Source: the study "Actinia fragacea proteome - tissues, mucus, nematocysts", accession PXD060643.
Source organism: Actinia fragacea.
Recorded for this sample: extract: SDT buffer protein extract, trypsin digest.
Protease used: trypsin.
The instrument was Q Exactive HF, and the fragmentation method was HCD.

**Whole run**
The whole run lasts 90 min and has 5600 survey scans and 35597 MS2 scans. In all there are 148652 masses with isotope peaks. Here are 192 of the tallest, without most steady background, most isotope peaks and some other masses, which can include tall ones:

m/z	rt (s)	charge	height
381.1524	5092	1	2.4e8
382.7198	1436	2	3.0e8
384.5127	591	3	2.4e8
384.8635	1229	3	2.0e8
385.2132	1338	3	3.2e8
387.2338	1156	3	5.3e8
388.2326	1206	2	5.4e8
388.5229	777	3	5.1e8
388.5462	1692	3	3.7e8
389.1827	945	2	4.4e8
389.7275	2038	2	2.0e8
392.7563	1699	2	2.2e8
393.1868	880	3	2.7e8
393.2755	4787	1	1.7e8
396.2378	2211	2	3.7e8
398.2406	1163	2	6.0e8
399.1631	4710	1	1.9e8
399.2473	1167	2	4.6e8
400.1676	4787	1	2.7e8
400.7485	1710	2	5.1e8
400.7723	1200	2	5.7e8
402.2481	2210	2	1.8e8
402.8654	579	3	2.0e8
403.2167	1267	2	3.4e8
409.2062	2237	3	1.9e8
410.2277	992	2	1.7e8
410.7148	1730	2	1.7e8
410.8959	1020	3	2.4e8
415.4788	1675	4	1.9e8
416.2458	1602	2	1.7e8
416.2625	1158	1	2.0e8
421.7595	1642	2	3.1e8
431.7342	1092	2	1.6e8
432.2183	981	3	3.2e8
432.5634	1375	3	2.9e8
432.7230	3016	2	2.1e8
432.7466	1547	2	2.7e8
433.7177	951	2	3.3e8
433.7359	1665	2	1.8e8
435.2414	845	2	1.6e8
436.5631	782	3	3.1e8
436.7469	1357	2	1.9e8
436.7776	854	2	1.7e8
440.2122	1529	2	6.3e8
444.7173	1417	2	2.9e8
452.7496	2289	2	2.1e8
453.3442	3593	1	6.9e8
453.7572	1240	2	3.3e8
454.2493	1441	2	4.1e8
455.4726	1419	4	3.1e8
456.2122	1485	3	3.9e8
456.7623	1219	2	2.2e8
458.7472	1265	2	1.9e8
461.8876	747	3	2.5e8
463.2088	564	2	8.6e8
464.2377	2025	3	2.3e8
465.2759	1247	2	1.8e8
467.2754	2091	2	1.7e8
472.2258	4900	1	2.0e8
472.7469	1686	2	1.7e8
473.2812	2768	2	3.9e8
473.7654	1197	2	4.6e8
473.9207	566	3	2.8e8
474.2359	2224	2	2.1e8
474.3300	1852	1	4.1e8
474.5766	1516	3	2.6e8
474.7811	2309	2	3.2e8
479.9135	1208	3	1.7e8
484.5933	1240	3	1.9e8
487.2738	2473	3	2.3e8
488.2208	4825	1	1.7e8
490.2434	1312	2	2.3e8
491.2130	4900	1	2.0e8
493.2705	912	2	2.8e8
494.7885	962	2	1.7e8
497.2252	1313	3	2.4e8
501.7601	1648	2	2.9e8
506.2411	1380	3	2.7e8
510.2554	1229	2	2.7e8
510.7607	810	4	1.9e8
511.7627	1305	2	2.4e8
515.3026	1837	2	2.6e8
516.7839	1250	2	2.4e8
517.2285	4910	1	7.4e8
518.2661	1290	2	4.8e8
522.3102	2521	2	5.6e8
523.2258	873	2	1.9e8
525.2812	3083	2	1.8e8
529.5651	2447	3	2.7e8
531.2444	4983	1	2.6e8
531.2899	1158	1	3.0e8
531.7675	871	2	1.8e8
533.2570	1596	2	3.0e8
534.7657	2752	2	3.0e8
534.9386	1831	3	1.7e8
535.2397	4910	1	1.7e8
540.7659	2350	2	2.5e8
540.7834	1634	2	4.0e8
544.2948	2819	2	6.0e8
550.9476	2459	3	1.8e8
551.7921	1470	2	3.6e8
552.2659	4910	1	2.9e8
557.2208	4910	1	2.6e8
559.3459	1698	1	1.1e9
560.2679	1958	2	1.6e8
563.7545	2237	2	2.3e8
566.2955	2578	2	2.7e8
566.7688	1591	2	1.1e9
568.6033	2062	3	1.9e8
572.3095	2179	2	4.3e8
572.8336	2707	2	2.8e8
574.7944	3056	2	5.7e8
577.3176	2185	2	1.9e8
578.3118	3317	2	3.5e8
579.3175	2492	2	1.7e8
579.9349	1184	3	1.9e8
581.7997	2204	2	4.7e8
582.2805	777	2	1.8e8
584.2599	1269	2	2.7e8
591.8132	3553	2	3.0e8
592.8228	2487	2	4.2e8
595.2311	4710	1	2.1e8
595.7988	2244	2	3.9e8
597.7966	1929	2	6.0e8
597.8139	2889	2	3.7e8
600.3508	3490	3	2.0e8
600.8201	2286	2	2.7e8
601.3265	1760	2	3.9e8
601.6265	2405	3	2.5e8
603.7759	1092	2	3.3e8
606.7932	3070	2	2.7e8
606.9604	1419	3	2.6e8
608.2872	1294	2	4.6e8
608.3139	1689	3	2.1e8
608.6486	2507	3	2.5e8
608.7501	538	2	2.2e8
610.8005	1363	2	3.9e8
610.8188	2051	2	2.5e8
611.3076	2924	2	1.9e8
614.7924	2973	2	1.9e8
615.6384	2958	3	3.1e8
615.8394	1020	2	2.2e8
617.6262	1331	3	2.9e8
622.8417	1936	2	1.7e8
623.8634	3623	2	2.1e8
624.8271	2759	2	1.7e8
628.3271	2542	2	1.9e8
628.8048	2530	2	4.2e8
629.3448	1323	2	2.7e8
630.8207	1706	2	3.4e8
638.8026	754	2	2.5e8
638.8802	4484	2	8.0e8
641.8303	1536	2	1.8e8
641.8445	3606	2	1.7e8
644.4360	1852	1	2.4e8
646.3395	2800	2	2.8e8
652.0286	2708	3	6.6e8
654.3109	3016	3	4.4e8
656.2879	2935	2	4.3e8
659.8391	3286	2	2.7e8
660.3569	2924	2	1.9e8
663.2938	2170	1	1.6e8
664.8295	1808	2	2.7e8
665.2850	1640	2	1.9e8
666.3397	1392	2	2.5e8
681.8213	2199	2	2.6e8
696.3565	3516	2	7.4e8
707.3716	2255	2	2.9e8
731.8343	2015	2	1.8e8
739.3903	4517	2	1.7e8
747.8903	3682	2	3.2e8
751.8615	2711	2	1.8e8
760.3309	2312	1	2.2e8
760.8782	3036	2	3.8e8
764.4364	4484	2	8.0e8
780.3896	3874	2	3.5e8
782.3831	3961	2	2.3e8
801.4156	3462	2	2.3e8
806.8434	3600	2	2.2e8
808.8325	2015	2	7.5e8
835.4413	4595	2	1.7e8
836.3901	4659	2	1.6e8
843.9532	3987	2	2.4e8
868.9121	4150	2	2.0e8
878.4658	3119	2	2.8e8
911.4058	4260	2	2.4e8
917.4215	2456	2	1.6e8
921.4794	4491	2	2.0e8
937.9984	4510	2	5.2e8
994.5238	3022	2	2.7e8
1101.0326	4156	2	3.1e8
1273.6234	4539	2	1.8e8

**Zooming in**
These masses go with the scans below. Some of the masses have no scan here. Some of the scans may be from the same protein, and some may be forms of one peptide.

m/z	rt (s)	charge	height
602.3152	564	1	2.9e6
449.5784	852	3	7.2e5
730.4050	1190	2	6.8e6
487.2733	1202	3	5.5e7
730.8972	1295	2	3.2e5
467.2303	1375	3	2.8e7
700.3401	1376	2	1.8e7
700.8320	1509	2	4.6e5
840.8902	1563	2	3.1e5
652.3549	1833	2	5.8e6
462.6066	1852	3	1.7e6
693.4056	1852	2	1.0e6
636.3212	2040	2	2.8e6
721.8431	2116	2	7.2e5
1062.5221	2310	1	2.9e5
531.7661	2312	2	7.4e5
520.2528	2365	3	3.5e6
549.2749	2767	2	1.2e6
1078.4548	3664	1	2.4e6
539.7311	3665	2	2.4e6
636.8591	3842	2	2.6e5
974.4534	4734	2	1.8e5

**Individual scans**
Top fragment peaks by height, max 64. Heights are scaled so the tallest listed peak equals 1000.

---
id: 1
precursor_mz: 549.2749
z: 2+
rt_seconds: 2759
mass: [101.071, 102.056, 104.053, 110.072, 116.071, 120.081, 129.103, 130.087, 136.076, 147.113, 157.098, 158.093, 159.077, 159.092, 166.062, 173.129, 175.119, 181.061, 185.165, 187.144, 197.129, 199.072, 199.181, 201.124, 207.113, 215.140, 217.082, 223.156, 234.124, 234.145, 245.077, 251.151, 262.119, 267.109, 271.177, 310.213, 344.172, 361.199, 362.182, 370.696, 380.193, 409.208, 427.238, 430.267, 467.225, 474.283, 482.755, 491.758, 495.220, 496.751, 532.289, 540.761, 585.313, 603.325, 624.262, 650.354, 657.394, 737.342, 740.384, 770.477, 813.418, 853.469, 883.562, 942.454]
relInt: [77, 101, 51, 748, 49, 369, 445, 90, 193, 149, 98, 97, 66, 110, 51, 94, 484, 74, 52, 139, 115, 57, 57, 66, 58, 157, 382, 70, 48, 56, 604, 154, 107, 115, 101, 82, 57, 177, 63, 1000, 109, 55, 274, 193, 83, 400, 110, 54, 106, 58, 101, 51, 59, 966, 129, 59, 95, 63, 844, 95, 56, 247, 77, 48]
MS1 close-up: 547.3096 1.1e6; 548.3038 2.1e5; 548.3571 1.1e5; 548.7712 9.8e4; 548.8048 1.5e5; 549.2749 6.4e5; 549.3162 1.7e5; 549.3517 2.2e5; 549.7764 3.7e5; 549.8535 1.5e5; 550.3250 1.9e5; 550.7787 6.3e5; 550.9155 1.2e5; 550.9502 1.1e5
Assigned peaks: y1 +R = 175.119, y2 +W = 361.199, y3 +L = 474.283, y4 +E = 603.325, y5 +H = 740.384, y5^2+ = 370.696, y6 +L = 853.469, y6^2+ = 427.238, y7^2+ +E = 491.758, b2 +DE = 245.077, b4 +LH = 495.220, b5 +E = 624.262, b6 +L = 737.342, y1-NH3 = 158.093, y2-NH3 = 344.172, y4-H2O = 585.313, y5-NH3^2+ = 362.182, y7-H2O^2+ = 482.755, a2 = 217.082, a4 = 467.225, p-NH3^2+ = 540.761, internal-LH-CO = 223.156, internal-LH = 251.151, internal-HE = 267.109, internal-ELH = 380.193, E immonium = 102.056, H immonium = 110.072, W immonium = 159.092
Peptide: DELHELWR (confident, 99%)
Protein: Spectrin alpha chain, non-erythrocytic 1-like (LOC116308157, A0A6P8J9G7, Actinia tenebrosa)

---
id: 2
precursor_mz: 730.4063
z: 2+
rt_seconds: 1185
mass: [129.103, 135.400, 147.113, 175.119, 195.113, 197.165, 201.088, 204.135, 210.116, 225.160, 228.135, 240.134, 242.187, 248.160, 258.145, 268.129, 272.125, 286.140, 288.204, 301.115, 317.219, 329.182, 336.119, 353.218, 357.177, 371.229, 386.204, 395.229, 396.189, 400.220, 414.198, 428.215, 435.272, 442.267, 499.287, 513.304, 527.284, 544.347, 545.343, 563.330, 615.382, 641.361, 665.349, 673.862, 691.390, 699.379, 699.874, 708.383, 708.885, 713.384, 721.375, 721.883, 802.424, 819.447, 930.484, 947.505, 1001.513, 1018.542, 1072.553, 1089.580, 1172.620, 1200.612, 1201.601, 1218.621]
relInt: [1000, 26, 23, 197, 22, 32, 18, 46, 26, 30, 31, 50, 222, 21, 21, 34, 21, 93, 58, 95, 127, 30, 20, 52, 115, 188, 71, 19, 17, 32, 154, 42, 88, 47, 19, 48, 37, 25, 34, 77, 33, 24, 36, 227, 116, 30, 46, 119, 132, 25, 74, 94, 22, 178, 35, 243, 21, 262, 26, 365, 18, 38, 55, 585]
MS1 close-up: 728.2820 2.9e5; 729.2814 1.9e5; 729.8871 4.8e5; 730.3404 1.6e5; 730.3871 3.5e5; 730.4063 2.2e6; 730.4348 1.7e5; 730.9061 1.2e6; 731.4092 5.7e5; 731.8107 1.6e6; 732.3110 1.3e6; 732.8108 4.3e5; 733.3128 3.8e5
Assigned peaks: y1 +R = 175.119, y2 +I = 288.204, y3 +F = 435.272, y4 +Q = 563.330, y5 +Q = 691.390, y6 +Q = 819.447, y7 +Q = 947.505, y8 +A = 1018.542, y9 +A = 1089.580, y10 +E = 1218.621, y11^2+ +K = 673.862, b2 +LK = 242.187, b3 +E = 371.229, b4 +A = 442.267, b5 +A = 513.304, b6 +Q = 641.361, y6-NH3 = 802.424, y7-NH3 = 930.484, y8-NH3 = 1001.513, y9-NH3 = 1072.553, y10-H2O = 1200.612, y10-NH3 = 1201.601, y11-NH3^2+ = 665.349, b2-NH3 = 225.160, b3-H2O = 353.218, internal-EA = 201.088, internal-KE-H2O = 240.134, internal-KE = 258.145, internal-EAA = 272.125, internal-KEA = 329.182, internal-KEAA = 400.220
Peptide: LKEAAQQQQFIR (confident, 99%)
Protein: Spectrin alpha chain, non-erythrocytic 1-like (LOC116308157, A0A6P8J9G7, Actinia tenebrosa)

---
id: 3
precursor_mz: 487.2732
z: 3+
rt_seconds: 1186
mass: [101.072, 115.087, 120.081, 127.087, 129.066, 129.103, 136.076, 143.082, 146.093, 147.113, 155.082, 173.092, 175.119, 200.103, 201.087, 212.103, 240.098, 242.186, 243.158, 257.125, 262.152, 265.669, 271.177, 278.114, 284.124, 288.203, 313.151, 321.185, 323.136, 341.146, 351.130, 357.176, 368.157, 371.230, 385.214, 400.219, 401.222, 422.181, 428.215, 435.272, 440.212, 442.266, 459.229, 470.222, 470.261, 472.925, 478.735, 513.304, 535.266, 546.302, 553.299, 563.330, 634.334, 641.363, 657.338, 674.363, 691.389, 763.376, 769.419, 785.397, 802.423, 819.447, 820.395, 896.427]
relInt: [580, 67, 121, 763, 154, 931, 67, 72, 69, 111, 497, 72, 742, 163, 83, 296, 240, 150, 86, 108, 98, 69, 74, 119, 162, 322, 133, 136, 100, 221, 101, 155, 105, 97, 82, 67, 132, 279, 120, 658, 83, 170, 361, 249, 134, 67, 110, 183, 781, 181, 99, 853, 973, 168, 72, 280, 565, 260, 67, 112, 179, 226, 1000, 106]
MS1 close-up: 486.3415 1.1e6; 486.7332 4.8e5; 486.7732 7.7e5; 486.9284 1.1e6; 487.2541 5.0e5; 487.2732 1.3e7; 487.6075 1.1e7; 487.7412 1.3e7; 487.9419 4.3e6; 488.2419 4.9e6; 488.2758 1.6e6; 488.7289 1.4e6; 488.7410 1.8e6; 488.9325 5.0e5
The same neutral mass as scan 2, in a different charge state and at about the same time. Shared peaks include that scan's b5, b6, y1, y2, y3, y4, y5 and y6.
Assigned peaks: y1 +R = 175.119, y2 +I = 288.203, y3 +F = 435.272, y4 +Q = 563.330, y5 +Q = 691.389, y6 +Q = 819.447, b2 +LK = 242.186, b3 +E = 371.230, b4 +A = 442.266, b5 +A = 513.304, b6 +Q = 641.363, b6^2+ = 321.185, b7 +Q = 769.419, b7^2+ = 385.214, y2-NH3 = 271.177, y4-NH3 = 546.302, y5-NH3 = 674.363, y6-NH3 = 802.423, internal-KEAA = 400.219, Q immonium = 101.072, F immonium = 120.081
Peptide: LKEAAQQQQFIR (confident, 99%)
Protein: Spectrin alpha chain, non-erythrocytic 1-like (LOC116308157, A0A6P8J9G7, Actinia tenebrosa)
Probable second peptide in the scan: GPGEVLC[Carbamidomethyl]SR [z=2] - b2 = 155.082, b3 = 212.103, y2 = 262.152, b4 = 341.146, y3 = 422.181, b5 = 440.212, y4 = 535.266, b6 = 553.299, y5 = 634.334, y6 = 763.376, y7 = 820.395

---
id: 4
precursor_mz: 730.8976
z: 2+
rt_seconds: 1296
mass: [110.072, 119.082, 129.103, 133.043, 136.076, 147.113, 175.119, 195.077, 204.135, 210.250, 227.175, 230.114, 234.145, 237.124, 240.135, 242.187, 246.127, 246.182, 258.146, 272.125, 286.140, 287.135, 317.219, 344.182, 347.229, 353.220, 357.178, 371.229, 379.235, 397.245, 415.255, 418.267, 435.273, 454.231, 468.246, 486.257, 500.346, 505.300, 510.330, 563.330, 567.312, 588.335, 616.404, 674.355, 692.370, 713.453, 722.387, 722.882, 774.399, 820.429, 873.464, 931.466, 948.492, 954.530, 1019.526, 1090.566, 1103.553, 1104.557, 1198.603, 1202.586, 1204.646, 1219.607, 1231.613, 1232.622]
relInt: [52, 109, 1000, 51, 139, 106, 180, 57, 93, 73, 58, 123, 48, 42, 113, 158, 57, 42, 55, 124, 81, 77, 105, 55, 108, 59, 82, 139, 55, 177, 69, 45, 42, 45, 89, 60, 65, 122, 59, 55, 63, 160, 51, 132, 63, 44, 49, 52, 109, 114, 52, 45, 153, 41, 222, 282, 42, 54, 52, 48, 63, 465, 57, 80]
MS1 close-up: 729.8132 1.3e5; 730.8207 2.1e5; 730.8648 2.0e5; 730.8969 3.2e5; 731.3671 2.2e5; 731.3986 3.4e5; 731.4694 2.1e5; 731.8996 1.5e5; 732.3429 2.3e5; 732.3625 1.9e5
Compared with scan 2, this peptide measures about 0.98 Da heavier. The peaks in common include that scan's b2, b3, y1, y3 and y4. Shifted by that mass: that scan's y5 to 692.370, y6 to 820.429, y7 to 948.492, y8 to 1019.526, y9 to 1090.566.
Assigned peaks: y1 +R = 175.119, y3 +FI = 435.273, y4 +Q = 563.330, y5 +Q[Deamidated] = 692.370, y6 +Q = 820.429, y7 +Q = 948.492, y8 +A = 1019.526, y9 +A = 1090.566, y10 +E = 1219.607, y11^2+ +K = 674.355, b2 +LK = 242.187, b3 +E = 371.229, y7-NH3 = 931.466, y10-NH3 = 1202.586, b3-H2O = 353.220, p-NH3^2+ = 722.387, internal-EAA = 272.125, p-NH3^2+ iso1 = 722.882
Peptide: LKEAAQQQ[Deamidated]QFIR (fairly confident, 85%); else LKEAAQQQQ[Deamidated]FIR (doubtful, 5%); else LKEAAQQ[Deamidated]QQFIR (doubtful, 5%)
Protein: Spectrin alpha chain, non-erythrocytic 1-like (LOC116308157, A0A6P8J9G7, Actinia tenebrosa)

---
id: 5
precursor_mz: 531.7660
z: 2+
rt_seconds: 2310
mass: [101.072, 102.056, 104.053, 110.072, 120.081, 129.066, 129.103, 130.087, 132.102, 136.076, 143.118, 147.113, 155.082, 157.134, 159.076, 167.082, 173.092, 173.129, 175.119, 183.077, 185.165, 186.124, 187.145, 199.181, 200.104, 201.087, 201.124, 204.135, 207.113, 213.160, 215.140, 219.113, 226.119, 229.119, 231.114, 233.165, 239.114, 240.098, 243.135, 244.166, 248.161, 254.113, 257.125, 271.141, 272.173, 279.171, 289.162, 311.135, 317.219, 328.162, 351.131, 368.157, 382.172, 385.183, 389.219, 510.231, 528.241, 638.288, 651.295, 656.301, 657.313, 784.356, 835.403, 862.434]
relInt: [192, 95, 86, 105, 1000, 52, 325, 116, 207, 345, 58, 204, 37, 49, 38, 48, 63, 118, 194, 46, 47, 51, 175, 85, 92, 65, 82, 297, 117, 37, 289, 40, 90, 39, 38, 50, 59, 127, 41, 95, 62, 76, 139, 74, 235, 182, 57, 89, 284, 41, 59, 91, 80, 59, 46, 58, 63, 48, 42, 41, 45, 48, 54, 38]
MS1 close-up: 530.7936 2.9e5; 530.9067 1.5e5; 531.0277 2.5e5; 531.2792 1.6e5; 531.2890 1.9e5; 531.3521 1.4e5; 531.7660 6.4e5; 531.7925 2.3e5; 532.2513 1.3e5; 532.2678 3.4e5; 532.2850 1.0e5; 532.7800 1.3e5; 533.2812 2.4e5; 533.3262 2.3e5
Assigned peaks: y1 +I = 132.102, y2 +F = 279.171, y7 = 862.434, b2 +EA = 201.087, b5 +AQQ = 528.241, b6 +Q = 656.301, b7 +Q = 784.356, y3-H2O = 389.219, b2-H2O = 183.077, b3-H2O = 254.113, b4-H2O = 382.172, b5-H2O = 510.231, b6-H2O = 638.288, a1 = 102.056, a2 = 173.092, internal-AAQ = 271.141, internal-AQQ = 328.162, internal-QQQ = 385.183, Q immonium = 101.072, F immonium = 120.081
Peptide: EAAQQQQFI (confident, 99%)
Protein: Spectrin alpha chain, non-erythrocytic 1-like (LOC116308157, A0A6P8J9G7, Actinia tenebrosa)

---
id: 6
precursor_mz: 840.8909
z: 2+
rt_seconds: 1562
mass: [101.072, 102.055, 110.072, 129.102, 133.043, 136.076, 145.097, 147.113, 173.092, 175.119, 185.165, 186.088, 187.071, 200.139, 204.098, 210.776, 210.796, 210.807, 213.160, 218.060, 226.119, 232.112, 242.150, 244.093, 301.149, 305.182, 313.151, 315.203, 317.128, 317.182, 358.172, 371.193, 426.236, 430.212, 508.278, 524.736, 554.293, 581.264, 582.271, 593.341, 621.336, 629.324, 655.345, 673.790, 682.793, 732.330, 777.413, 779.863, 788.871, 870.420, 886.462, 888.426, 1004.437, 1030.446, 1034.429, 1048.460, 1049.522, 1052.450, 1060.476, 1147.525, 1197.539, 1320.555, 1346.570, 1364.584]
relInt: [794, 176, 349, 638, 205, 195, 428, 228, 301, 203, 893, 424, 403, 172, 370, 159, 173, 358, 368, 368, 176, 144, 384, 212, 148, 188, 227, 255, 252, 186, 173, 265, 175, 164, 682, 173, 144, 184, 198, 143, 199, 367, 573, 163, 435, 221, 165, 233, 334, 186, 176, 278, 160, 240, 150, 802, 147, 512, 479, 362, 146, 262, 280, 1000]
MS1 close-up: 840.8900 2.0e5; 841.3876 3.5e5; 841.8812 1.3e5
Assigned peaks: y2 +QG = 204.098, y3 +L = 317.182, y6 +PTN = 629.324, y8 +KE = 886.462, y9 +Y = 1049.522, b2 +TA = 173.092, b3 +Q = 301.149, b9 = 1052.450, b12 +PTN = 1364.584, b12^2+ = 682.793, y2-H2O = 186.088, y2-NH3 = 187.071, b9-H2O = 1034.429, b12-H2O = 1346.570, b12-H2O^2+ = 673.790, a2 = 145.097, internal-PTN = 313.151, internal-PTNL = 426.236, internal-PTNLQ = 554.293, Q immonium = 101.072, E immonium = 102.055, Y immonium = 136.076
Peptide: TAQDESYKEPTNLQG (confident, 99%)
Protein: Spectrin alpha chain, non-erythrocytic 1-like (LOC116308157, A0A6P8J9G7, Actinia tenebrosa)

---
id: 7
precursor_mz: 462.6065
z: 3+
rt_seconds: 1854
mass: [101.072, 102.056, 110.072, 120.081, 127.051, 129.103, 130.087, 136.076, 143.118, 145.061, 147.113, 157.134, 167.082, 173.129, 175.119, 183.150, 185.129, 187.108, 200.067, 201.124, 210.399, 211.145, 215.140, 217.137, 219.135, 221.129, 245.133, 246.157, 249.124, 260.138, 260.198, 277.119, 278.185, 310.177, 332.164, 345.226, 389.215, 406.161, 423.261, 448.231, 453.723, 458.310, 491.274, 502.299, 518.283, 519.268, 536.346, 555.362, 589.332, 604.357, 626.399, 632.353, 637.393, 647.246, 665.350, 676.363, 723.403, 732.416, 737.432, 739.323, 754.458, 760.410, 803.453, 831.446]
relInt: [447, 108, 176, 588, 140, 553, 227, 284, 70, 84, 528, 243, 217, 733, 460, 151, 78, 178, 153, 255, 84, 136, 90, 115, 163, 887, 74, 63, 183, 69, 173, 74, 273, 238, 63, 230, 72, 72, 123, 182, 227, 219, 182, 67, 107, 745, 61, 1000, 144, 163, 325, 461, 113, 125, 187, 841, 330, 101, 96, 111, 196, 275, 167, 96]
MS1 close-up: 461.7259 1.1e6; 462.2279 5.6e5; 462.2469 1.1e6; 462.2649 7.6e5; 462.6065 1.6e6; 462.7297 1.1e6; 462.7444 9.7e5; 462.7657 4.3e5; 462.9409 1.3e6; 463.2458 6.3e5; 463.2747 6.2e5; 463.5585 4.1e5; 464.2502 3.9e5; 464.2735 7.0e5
Assigned peaks: y1 +R = 175.119, y2 +A = 246.157, y3 +V = 345.226, y4 +L = 458.310, y5 +P = 555.362, y5^2+ = 278.185, y6 +A = 626.399, y7 +Q = 754.458, b3 +RYQ = 448.231, b4 +A = 519.268, b4^2+ = 260.138, b5 +L = 632.353, b6 +Q = 760.410, b7 +A = 831.446, y7-NH3 = 737.432, a4 = 491.274, a5 = 604.357, a6 = 732.416, a7 = 803.453, Q immonium = 101.072, Y immonium = 136.076
Peptide: RYQALQAPLVAR (confident, 99%)
Protein: Spectrin alpha chain, non-erythrocytic 1-like (LOC116308157, A0A6P8J9G7, Actinia tenebrosa)

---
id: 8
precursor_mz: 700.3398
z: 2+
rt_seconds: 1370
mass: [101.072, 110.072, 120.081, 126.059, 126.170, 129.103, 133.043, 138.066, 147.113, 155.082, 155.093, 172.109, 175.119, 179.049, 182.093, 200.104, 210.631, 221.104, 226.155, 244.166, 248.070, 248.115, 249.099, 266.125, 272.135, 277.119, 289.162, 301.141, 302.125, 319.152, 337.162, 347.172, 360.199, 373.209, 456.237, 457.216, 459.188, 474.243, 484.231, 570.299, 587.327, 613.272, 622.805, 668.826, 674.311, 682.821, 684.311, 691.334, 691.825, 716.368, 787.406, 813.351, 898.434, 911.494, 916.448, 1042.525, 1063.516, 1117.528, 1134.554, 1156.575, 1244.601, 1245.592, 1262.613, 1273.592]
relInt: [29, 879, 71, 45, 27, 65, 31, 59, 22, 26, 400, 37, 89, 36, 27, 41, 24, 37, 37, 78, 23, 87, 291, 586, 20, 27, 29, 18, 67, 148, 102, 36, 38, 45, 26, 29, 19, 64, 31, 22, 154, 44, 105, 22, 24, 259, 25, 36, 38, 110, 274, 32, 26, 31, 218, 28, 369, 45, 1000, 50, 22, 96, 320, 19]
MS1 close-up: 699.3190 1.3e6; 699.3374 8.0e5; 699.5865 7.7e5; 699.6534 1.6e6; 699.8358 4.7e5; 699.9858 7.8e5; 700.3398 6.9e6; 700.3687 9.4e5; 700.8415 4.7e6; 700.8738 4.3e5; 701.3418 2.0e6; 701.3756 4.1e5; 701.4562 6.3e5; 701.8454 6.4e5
Assigned peaks: y1 +R = 175.119, y2 +N = 289.162, y3 +A = 360.199, y4 +N = 474.243, y5 +L = 587.327, y6 +E = 716.368, y7 +A = 787.406, y8 +E = 916.448, y9 +F = 1063.516, y10 +A = 1134.554, y11 +Q = 1262.613, b2 +HQ = 266.125, b3 +A = 337.162, b4 +F = 484.231, b5 +E = 613.272, b6 +A = 684.311, b7 +E = 813.351, y2-NH3 = 272.135, y4-NH3 = 457.216, y5-NH3 = 570.299, y8-H2O = 898.434, y10-NH3 = 1117.528, y11-H2O = 1244.601, y11-NH3 = 1245.592, y11-H2O^2+ = 622.805, b2-H2O = 248.115, b2-NH3 = 249.099, b3-H2O = 319.152, a4 = 456.237, p-H2O^2+ = 691.334, p-NH3^2+ = 691.825, internal-QA-CO = 172.109, internal-QA = 200.104, internal-FE = 277.119, internal-QAF = 347.172, Q immonium = 101.072, H immonium = 110.072, F immonium = 120.081
Peptide: HQAFEAELNANR (confident, 99%)
Protein: Spectrin alpha chain, non-erythrocytic 1-like (LOC116308157, A0A6P8J9G7, Actinia tenebrosa)

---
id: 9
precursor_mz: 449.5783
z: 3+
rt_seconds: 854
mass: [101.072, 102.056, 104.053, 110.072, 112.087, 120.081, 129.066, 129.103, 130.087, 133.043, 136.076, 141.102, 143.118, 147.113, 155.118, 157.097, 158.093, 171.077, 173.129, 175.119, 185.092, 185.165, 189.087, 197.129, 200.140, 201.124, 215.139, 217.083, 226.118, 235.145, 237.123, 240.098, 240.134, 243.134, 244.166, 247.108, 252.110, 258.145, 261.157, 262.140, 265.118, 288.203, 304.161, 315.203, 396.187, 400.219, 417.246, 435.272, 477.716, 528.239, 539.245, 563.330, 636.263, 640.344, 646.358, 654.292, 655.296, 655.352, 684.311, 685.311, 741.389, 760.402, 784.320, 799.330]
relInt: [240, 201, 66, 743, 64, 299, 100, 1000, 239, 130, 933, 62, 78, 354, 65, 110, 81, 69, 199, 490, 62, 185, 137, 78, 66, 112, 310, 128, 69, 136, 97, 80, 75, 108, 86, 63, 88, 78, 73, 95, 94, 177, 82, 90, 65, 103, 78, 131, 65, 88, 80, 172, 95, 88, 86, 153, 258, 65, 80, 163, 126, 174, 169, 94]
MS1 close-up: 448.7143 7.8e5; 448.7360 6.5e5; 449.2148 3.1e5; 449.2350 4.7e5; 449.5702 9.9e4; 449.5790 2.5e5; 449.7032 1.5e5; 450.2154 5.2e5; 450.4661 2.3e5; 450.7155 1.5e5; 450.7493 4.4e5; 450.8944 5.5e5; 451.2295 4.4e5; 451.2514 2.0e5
Relative to scan 3, this peptide measures about 113.08 Da lighter. The peaks in common include that scan's y1, y2, y3 and y4. Moved by the same mass: that scan's b3 to 258.145 (b2 here), b5 to 400.219 (b4 here).
Assigned peaks: y1 +R = 175.119, y2 +I = 288.203, y3 +F = 435.272, y4 +Q = 563.330, b2 +KE = 258.145, b4 +AA = 400.219, y1-NH3 = 158.093, b2-H2O = 240.134, Q immonium = 101.072, E immonium = 102.056, R-NH3 immonium = 112.087, F immonium = 120.081
Peptide: KEAAQQQQFIR (confident, 99%)
Protein: Spectrin alpha chain, non-erythrocytic 1-like (LOC116308157, A0A6P8J9G7, Actinia tenebrosa)

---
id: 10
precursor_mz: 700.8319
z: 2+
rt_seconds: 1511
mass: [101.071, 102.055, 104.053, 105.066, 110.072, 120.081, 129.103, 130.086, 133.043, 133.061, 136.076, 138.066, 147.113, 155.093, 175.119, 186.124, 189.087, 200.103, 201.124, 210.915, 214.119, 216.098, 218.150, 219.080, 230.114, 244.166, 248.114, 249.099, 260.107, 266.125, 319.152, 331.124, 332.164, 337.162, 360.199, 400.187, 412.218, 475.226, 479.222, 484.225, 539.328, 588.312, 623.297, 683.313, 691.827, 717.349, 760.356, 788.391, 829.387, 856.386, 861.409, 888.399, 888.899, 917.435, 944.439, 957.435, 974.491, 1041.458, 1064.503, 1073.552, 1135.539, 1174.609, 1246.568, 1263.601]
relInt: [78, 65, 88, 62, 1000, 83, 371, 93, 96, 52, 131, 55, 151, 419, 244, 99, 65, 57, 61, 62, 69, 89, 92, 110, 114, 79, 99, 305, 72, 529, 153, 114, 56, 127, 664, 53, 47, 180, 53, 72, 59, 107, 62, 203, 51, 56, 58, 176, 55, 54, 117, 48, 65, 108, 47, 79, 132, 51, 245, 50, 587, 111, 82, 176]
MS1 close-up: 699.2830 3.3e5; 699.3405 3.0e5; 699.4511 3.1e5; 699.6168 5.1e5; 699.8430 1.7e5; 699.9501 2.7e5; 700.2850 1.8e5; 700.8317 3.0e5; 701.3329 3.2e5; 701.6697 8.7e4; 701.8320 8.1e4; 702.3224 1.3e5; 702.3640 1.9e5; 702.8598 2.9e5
Compared with scan 8, the neutral mass is about 0.98 Da heavier. The peaks in common include that scan's b2, b3, y1 and y3. Moved by the same mass: scan 8's y4 to 475.226, y5 to 588.312, y6 to 717.349, y7 to 788.391, y8 to 917.435.
Assigned peaks: y1 +R = 175.119, y3 +AN = 360.199, y4 +N[Deamidated] = 475.226, y5 +L = 588.312, y6 +E = 717.349, y7 +A = 788.391, y8 +E = 917.435, y9 +F = 1064.503, y10 +A = 1135.539, y11 +Q = 1263.601, b2 +HQ = 266.125, b3 +A = 337.162, b9 = 1041.458, y11-NH3 = 1246.568, y11-H2O^2+ = 623.297, b2-H2O = 248.114, b2-NH3 = 249.099, b3-H2O = 319.152, p-H2O^2+ = 691.827, internal-QA = 200.103, Q immonium = 101.071, E immonium = 102.055, H immonium = 110.072, F immonium = 120.081
Peptide: HQAFEAELN[Deamidated]ANR (confident, 99%)
Protein: Spectrin alpha chain, non-erythrocytic 1-like (LOC116308157, A0A6P8J9G7, Actinia tenebrosa)

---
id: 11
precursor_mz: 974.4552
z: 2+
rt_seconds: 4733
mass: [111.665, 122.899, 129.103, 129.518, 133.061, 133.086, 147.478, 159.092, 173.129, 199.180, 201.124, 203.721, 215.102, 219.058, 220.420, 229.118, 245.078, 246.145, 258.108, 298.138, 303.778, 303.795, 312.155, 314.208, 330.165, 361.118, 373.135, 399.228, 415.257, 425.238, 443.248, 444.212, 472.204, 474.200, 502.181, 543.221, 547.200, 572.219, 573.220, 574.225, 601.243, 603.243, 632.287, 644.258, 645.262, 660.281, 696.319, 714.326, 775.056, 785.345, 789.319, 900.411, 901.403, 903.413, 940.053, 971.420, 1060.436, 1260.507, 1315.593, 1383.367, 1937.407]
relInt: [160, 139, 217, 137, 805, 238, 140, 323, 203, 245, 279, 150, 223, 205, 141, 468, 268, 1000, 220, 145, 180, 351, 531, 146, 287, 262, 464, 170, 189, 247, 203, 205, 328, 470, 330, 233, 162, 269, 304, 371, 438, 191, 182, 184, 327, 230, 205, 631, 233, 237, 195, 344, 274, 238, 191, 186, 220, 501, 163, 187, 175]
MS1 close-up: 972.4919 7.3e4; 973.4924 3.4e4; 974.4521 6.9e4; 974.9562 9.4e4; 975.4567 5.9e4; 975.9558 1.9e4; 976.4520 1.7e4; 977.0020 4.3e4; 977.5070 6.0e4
Assigned peaks: y1 +N = 133.061, y2 +L = 246.145, b3 +GAE = 258.108, b4 +D = 373.135, b5 +V = 472.204, b6 +E = 601.243, b7 +L = 714.326, b8 +W = 900.411, b9 +C[Carbamidomethyl] = 1060.436, b11 +AE = 1260.507, y2-NH3 = 229.118, b7-H2O = 696.319, a5 = 444.212, internal-IES-H2O = 312.155, internal-SLL = 314.208, internal-IES = 330.165, internal-C[Carbamidomethyl]AE = 361.118, internal-IESL = 443.248, internal-C[Carbamidomethyl]AEI = 474.200, internal-WC[Carbamidomethyl]AE = 547.200, W immonium = 159.092
Peptide: GAEDVELWC[Carbamidomethyl]AEIESLLN (confident, 99%)
Protein: Spectrin alpha chain, non-erythrocytic 1-like (LOC116308157, A0A6P8J9G7, Actinia tenebrosa)

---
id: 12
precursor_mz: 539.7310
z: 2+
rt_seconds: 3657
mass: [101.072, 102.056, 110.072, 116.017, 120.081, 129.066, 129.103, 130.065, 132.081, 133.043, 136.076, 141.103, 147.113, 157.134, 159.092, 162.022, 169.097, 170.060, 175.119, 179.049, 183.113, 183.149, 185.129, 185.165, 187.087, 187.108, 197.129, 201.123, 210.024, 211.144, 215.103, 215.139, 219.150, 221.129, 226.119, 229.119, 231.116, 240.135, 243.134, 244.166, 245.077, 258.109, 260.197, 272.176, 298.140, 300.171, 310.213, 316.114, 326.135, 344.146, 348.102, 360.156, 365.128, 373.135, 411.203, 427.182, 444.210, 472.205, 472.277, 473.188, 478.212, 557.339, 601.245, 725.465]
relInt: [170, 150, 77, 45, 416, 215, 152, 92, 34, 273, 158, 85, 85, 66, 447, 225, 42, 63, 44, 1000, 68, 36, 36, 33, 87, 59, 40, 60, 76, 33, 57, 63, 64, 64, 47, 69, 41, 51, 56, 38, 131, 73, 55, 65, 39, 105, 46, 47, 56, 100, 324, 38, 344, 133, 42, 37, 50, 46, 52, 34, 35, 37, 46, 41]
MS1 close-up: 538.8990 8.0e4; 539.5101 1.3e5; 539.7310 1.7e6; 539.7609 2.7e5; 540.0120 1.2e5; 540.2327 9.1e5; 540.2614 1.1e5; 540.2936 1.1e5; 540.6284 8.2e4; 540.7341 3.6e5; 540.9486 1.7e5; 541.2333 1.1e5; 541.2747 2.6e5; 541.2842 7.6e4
Compared with scan 11, this peptide measures about 869.45 Da lighter. Shared peaks include that scan's b3, b4, b5 and b6.
Assigned peaks: y1 +C[Carbamidomethyl] = 179.049, y2 +W = 365.128, y3 +L = 478.212, b2 +GA = 129.066, b3 +E = 258.109, b4 +D = 373.135, b5 +V = 472.205, b6 +E = 601.245, a2 = 101.072, a5 = 444.210, internal-AED = 316.114, internal-EDV-H2O = 326.135, internal-EDV = 344.146, internal-EDVE = 473.188, E immonium = 102.056, C(cam) immonium = 133.043, W immonium = 159.092
Peptide: GAEDVELWC[Carbamidomethyl] (confident, 99%)
Protein: Spectrin alpha chain, non-erythrocytic 1-like (LOC116308157, A0A6P8J9G7, Actinia tenebrosa)

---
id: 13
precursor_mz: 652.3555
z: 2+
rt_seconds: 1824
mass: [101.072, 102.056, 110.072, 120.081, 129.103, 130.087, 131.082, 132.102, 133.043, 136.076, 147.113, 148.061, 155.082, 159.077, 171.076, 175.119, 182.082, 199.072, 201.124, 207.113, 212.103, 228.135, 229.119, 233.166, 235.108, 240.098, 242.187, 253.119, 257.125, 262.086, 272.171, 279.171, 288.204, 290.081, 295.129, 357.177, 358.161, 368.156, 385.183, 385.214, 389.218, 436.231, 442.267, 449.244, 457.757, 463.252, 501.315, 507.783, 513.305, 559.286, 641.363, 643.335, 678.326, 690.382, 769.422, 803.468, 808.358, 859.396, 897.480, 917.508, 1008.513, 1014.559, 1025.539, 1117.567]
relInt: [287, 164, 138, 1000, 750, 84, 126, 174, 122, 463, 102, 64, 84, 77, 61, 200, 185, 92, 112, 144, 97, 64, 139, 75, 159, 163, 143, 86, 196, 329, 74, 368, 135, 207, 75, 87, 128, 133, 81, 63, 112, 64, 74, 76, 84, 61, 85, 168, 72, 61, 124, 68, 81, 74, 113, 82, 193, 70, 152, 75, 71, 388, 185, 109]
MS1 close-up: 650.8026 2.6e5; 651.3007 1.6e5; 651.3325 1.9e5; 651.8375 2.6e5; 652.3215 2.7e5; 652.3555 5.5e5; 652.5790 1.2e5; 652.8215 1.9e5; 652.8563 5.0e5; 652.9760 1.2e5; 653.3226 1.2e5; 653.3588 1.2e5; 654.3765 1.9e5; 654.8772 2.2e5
Compared with scan 3, this peptide measures about 156.10 Da lighter. Recurring here: that scan's b2, b4, b5, b6, b7 and b7^2+. Moved by the same mass: scan 3's y2 to 132.102 (y1 here), y3 to 279.171 (y2 here).
Assigned peaks: y1 +I = 132.102, y2 +F = 279.171, b2 +LK = 242.187, b4 +EA = 442.267, b5 +A = 513.305, b6 +Q = 641.363, b7 +Q = 769.422, b7^2+ = 385.214, b8 +Q = 897.480, b8^2+ = 449.244, b9 +Q = 1025.539, y3-H2O = 389.218, b9-NH3 = 1008.513, internal-QQQ = 385.183, Q immonium = 101.072, E immonium = 102.056, F immonium = 120.081
Peptide: LKEAAQQQQFI (confident, 99%)
Protein: Spectrin alpha chain, non-erythrocytic 1-like (LOC116308157, A0A6P8J9G7, Actinia tenebrosa)

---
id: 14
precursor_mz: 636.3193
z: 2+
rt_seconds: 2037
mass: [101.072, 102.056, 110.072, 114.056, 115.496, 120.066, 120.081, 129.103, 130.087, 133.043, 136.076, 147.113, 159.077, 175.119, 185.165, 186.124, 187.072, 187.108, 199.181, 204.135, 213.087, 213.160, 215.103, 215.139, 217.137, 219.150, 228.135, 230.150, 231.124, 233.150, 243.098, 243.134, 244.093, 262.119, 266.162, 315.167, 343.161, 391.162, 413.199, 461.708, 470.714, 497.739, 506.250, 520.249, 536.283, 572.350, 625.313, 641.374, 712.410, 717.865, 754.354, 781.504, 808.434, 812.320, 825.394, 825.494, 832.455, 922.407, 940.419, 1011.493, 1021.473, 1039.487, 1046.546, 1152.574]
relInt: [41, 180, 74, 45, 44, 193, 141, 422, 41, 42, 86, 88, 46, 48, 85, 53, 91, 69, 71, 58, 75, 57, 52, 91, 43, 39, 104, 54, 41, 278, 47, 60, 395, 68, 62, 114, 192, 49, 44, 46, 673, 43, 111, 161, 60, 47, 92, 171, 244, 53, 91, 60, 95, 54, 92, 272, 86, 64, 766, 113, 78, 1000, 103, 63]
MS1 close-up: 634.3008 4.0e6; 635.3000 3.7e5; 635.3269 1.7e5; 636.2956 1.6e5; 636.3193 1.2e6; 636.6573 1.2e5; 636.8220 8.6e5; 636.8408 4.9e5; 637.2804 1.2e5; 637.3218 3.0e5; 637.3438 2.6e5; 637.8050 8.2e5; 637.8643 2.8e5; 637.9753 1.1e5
Assigned peaks: y1 +T = 120.066, y2 +I = 233.150, b2 +KH = 266.162, b5 +DML = 625.313, b6 +E = 754.354, b7 +A = 825.394, b7^2+ = 413.199, b8 +D = 940.419, b8^2+ = 470.714, b9 +V = 1039.487, b9^2+ = 520.249, b10 +I = 1152.574, y1-H2O = 102.056, y2-H2O = 215.139, b8-H2O = 922.407, b8-H2O^2+ = 461.708, b9-H2O = 1021.473, a9 = 1011.493, internal-AD-CO = 159.077, internal-VI-CO = 185.165, internal-AD = 187.072, internal-DV-CO = 187.108, internal-VI = 213.160, internal-DV = 215.103, internal-LE = 243.134, H immonium = 110.072
Peptide: KHDMLEADVIT (confident, 99%)
Protein: Spectrin alpha chain, non-erythrocytic 1-like (LOC116308157, A0A6P8J9G7, Actinia tenebrosa)

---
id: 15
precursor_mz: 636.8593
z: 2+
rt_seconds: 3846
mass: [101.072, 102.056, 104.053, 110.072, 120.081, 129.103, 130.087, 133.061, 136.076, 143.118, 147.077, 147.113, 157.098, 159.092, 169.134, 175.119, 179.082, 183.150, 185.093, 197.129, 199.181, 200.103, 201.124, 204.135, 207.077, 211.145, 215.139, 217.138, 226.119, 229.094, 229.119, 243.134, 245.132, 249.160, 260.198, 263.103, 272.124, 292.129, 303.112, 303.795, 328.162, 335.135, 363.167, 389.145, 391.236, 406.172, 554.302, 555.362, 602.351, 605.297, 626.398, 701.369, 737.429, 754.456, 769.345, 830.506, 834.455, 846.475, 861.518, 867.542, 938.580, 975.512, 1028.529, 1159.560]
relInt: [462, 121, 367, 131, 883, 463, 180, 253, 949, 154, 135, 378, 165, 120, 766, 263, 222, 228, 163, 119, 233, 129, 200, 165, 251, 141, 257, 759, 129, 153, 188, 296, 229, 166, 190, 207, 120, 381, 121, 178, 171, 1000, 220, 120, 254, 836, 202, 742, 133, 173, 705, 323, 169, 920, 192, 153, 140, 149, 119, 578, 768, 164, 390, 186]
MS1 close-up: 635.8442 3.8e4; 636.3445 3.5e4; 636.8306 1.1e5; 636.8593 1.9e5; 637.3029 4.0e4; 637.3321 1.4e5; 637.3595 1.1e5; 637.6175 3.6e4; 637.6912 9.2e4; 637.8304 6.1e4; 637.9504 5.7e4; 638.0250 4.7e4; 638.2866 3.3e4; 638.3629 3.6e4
Compared with scan 7, the neutral mass is about 113.09 Da lighter. Shared peaks include scan 7's y1, y5, y6 and y7. Shifted by that mass: scan 7's b3 to 335.135 (b2 here), b4 to 406.172 (b3 here).
Assigned peaks: y1 +R = 175.119, y5 = 555.362, y6 +A = 626.398, y7 +Q = 754.456, y8 +L = 867.542, y9 +A = 938.580, b1 +[Carbamyl]-Y = 207.077, b2 +Q = 335.135, b3 +A = 406.172, y7-NH3 = 737.429, b3-NH3 = 389.145, a1 = 179.082, Q immonium = 101.072, Y immonium = 136.076
Peptide: [Carbamyl]-YQALQAPLVAR (fairly confident, 85%)
Protein: Spectrin alpha chain, non-erythrocytic 1-like (LOC116308157, A0A6P8J9G7, Actinia tenebrosa)

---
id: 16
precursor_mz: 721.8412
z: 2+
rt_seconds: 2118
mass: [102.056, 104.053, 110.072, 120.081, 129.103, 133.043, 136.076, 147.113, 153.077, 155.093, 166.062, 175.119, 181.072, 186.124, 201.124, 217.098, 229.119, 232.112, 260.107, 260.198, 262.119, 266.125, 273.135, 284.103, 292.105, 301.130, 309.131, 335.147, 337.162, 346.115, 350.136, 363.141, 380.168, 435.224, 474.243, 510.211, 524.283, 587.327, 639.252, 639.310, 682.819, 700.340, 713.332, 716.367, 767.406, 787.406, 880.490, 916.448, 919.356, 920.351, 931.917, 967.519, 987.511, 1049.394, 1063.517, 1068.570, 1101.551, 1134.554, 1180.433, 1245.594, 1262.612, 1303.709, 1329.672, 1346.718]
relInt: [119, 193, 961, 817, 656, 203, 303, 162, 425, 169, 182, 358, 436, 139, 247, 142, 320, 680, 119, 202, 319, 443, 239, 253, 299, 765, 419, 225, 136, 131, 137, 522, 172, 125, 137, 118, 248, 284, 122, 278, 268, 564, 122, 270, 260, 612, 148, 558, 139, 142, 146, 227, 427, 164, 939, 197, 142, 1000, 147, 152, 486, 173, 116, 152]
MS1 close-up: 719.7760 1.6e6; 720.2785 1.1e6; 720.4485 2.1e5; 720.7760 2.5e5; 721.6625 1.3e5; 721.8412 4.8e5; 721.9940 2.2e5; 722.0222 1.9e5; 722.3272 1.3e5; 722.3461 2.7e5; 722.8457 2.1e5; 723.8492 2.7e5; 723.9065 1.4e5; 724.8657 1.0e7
Relative to scan 8, this peptide measures about 43.00 Da heavier. Recurring here: scan 8's y4, y5, y6, y7, y8, y9, y10 and y11. Shifted by that mass: scan 8's b2 to 309.131, b3 to 380.168.
Assigned peaks: y1 +R = 175.119, y4 +NAN = 474.243, y5 +L = 587.327, y6 +E = 716.367, y7 +A = 787.406, y8 +E = 916.448, y9 +F = 1063.517, y10 +A = 1134.554, y11 +Q = 1262.612, b1 +[Carbamyl]-H = 181.072, b2 +Q = 309.131, b3 +A = 380.168, y11-NH3 = 1245.594, b2-NH3 = 292.105, b3-NH3 = 363.141, b4-NH3 = 510.211, b5-NH3 = 639.252, a1 = 153.077, p-NH3^2+ = 713.332, E immonium = 102.056, H immonium = 110.072, F immonium = 120.081
Peptide: [Carbamyl]-HQAFEAELNANR (fairly confident, 90%)
Protein: Spectrin alpha chain, non-erythrocytic 1-like (LOC116308157, A0A6P8J9G7, Actinia tenebrosa)

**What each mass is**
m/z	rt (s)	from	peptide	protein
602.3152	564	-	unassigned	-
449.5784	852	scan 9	KEAAQQQQFIR	Spectrin alpha chain, non-erythrocytic 1-like (A0A6P8J9G7)
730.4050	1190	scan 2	LKEAAQQQQFIR	Spectrin alpha chain, non-erythrocytic 1-like (A0A6P8J9G7)
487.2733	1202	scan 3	LKEAAQQQQFIR	Spectrin alpha chain, non-erythrocytic 1-like (A0A6P8J9G7)
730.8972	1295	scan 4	LKEAAQQQ[Deamidated]QFIR (site uncertain)	Spectrin alpha chain, non-erythrocytic 1-like (A0A6P8J9G7)
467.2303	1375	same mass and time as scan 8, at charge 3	HQAFEAELNANR	Spectrin alpha chain, non-erythrocytic 1-like (A0A6P8J9G7)
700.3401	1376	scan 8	HQAFEAELNANR	Spectrin alpha chain, non-erythrocytic 1-like (A0A6P8J9G7)
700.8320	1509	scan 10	HQAFEAELN[Deamidated]ANR	Spectrin alpha chain, non-erythrocytic 1-like (A0A6P8J9G7)
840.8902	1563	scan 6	TAQDESYKEPTNLQG	Spectrin alpha chain, non-erythrocytic 1-like (A0A6P8J9G7)
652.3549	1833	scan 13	LKEAAQQQQFI	Spectrin alpha chain, non-erythrocytic 1-like (A0A6P8J9G7)
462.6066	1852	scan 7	RYQALQAPLVAR	Spectrin alpha chain, non-erythrocytic 1-like (A0A6P8J9G7)
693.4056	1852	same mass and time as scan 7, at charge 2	RYQALQAPLVAR	Spectrin alpha chain, non-erythrocytic 1-like (A0A6P8J9G7)
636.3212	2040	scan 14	KHDMLEADVIT	Spectrin alpha chain, non-erythrocytic 1-like (A0A6P8J9G7)
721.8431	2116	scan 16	[Carbamyl]-HQAFEAELNANR	Spectrin alpha chain, non-erythrocytic 1-like (A0A6P8J9G7)
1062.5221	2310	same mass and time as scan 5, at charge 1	EAAQQQQFI	Spectrin alpha chain, non-erythrocytic 1-like (A0A6P8J9G7)
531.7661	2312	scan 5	EAAQQQQFI	Spectrin alpha chain, non-erythrocytic 1-like (A0A6P8J9G7)
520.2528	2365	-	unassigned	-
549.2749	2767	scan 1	DELHELWR	Spectrin alpha chain, non-erythrocytic 1-like (A0A6P8J9G7)
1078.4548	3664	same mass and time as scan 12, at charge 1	GAEDVELWC[Carbamidomethyl]	Spectrin alpha chain, non-erythrocytic 1-like (A0A6P8J9G7)
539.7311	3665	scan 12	GAEDVELWC[Carbamidomethyl]	Spectrin alpha chain, non-erythrocytic 1-like (A0A6P8J9G7)
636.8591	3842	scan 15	[Carbamyl]-YQALQAPLVAR	Spectrin alpha chain, non-erythrocytic 1-like (A0A6P8J9G7)
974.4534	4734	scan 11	GAEDVELWC[Carbamidomethyl]AEIESLLN	Spectrin alpha chain, non-erythrocytic 1-like (A0A6P8J9G7)

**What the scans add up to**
- Scans 1, 2, 3, 4, 5, 6, 7, 8, 9, 10, 11, 12, 13, 14, 15 and 16: 12 peptides of Spectrin alpha chain, non-erythrocytic 1-like (LOC116308157, A0A6P8J9G7, Actinia tenebrosa). These scans cover residues 598-612, 617-628, 657-664, 677-705, 722-732 and 768-779 of its 2414 residues.